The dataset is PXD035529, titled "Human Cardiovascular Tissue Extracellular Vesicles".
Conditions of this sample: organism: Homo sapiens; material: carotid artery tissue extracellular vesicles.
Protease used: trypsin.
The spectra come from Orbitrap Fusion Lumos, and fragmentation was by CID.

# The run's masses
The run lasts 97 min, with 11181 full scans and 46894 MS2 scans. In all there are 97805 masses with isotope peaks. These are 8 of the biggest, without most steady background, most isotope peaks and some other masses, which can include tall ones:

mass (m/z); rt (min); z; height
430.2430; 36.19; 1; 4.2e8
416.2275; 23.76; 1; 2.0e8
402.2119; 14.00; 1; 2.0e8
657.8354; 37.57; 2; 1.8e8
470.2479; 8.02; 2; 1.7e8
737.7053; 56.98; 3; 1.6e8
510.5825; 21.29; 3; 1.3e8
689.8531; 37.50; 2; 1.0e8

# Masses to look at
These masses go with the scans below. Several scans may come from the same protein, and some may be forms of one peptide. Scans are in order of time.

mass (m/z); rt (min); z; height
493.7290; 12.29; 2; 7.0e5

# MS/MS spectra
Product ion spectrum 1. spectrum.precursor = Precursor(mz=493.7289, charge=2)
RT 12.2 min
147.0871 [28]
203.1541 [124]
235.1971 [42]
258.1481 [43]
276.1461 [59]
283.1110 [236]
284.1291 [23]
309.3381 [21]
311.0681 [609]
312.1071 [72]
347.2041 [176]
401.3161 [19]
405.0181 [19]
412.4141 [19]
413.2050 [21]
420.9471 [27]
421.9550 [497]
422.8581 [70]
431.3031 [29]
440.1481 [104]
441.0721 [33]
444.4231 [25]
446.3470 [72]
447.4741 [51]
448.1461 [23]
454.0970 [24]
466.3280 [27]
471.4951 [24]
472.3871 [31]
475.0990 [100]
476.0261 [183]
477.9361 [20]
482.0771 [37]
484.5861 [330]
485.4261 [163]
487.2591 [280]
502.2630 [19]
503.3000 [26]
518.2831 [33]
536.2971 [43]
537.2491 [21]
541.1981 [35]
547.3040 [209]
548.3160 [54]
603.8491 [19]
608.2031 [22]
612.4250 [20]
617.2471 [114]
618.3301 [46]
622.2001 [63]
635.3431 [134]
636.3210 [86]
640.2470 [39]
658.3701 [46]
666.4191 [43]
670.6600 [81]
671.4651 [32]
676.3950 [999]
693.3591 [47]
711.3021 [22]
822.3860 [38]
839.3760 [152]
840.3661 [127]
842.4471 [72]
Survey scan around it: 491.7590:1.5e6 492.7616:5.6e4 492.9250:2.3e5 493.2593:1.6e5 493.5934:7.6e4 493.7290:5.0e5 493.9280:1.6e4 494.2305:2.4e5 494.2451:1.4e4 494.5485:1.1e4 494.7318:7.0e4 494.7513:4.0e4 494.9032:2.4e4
Fragment annotation:
y2 +EK	276.1461
y3 +A	347.2041
y5 +TV	547.3040
y7 +M(diox)E	839.3760
b3 +FM(diox)E	440.1481
b4 +T	541.1981
b5 +V	640.2470
b6 +A	711.3021
b7 +E	840.3661
y2-H2O	258.1481
y7-NH3	822.3860
a2	283.1110
y5 isotope	548.3160
Candidate sequences:
- FM(diox)ETVAEK | 85%
- something unlisted | 15%

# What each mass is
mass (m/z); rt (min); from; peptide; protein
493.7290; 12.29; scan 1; FM(diox)ETVAEK; CLU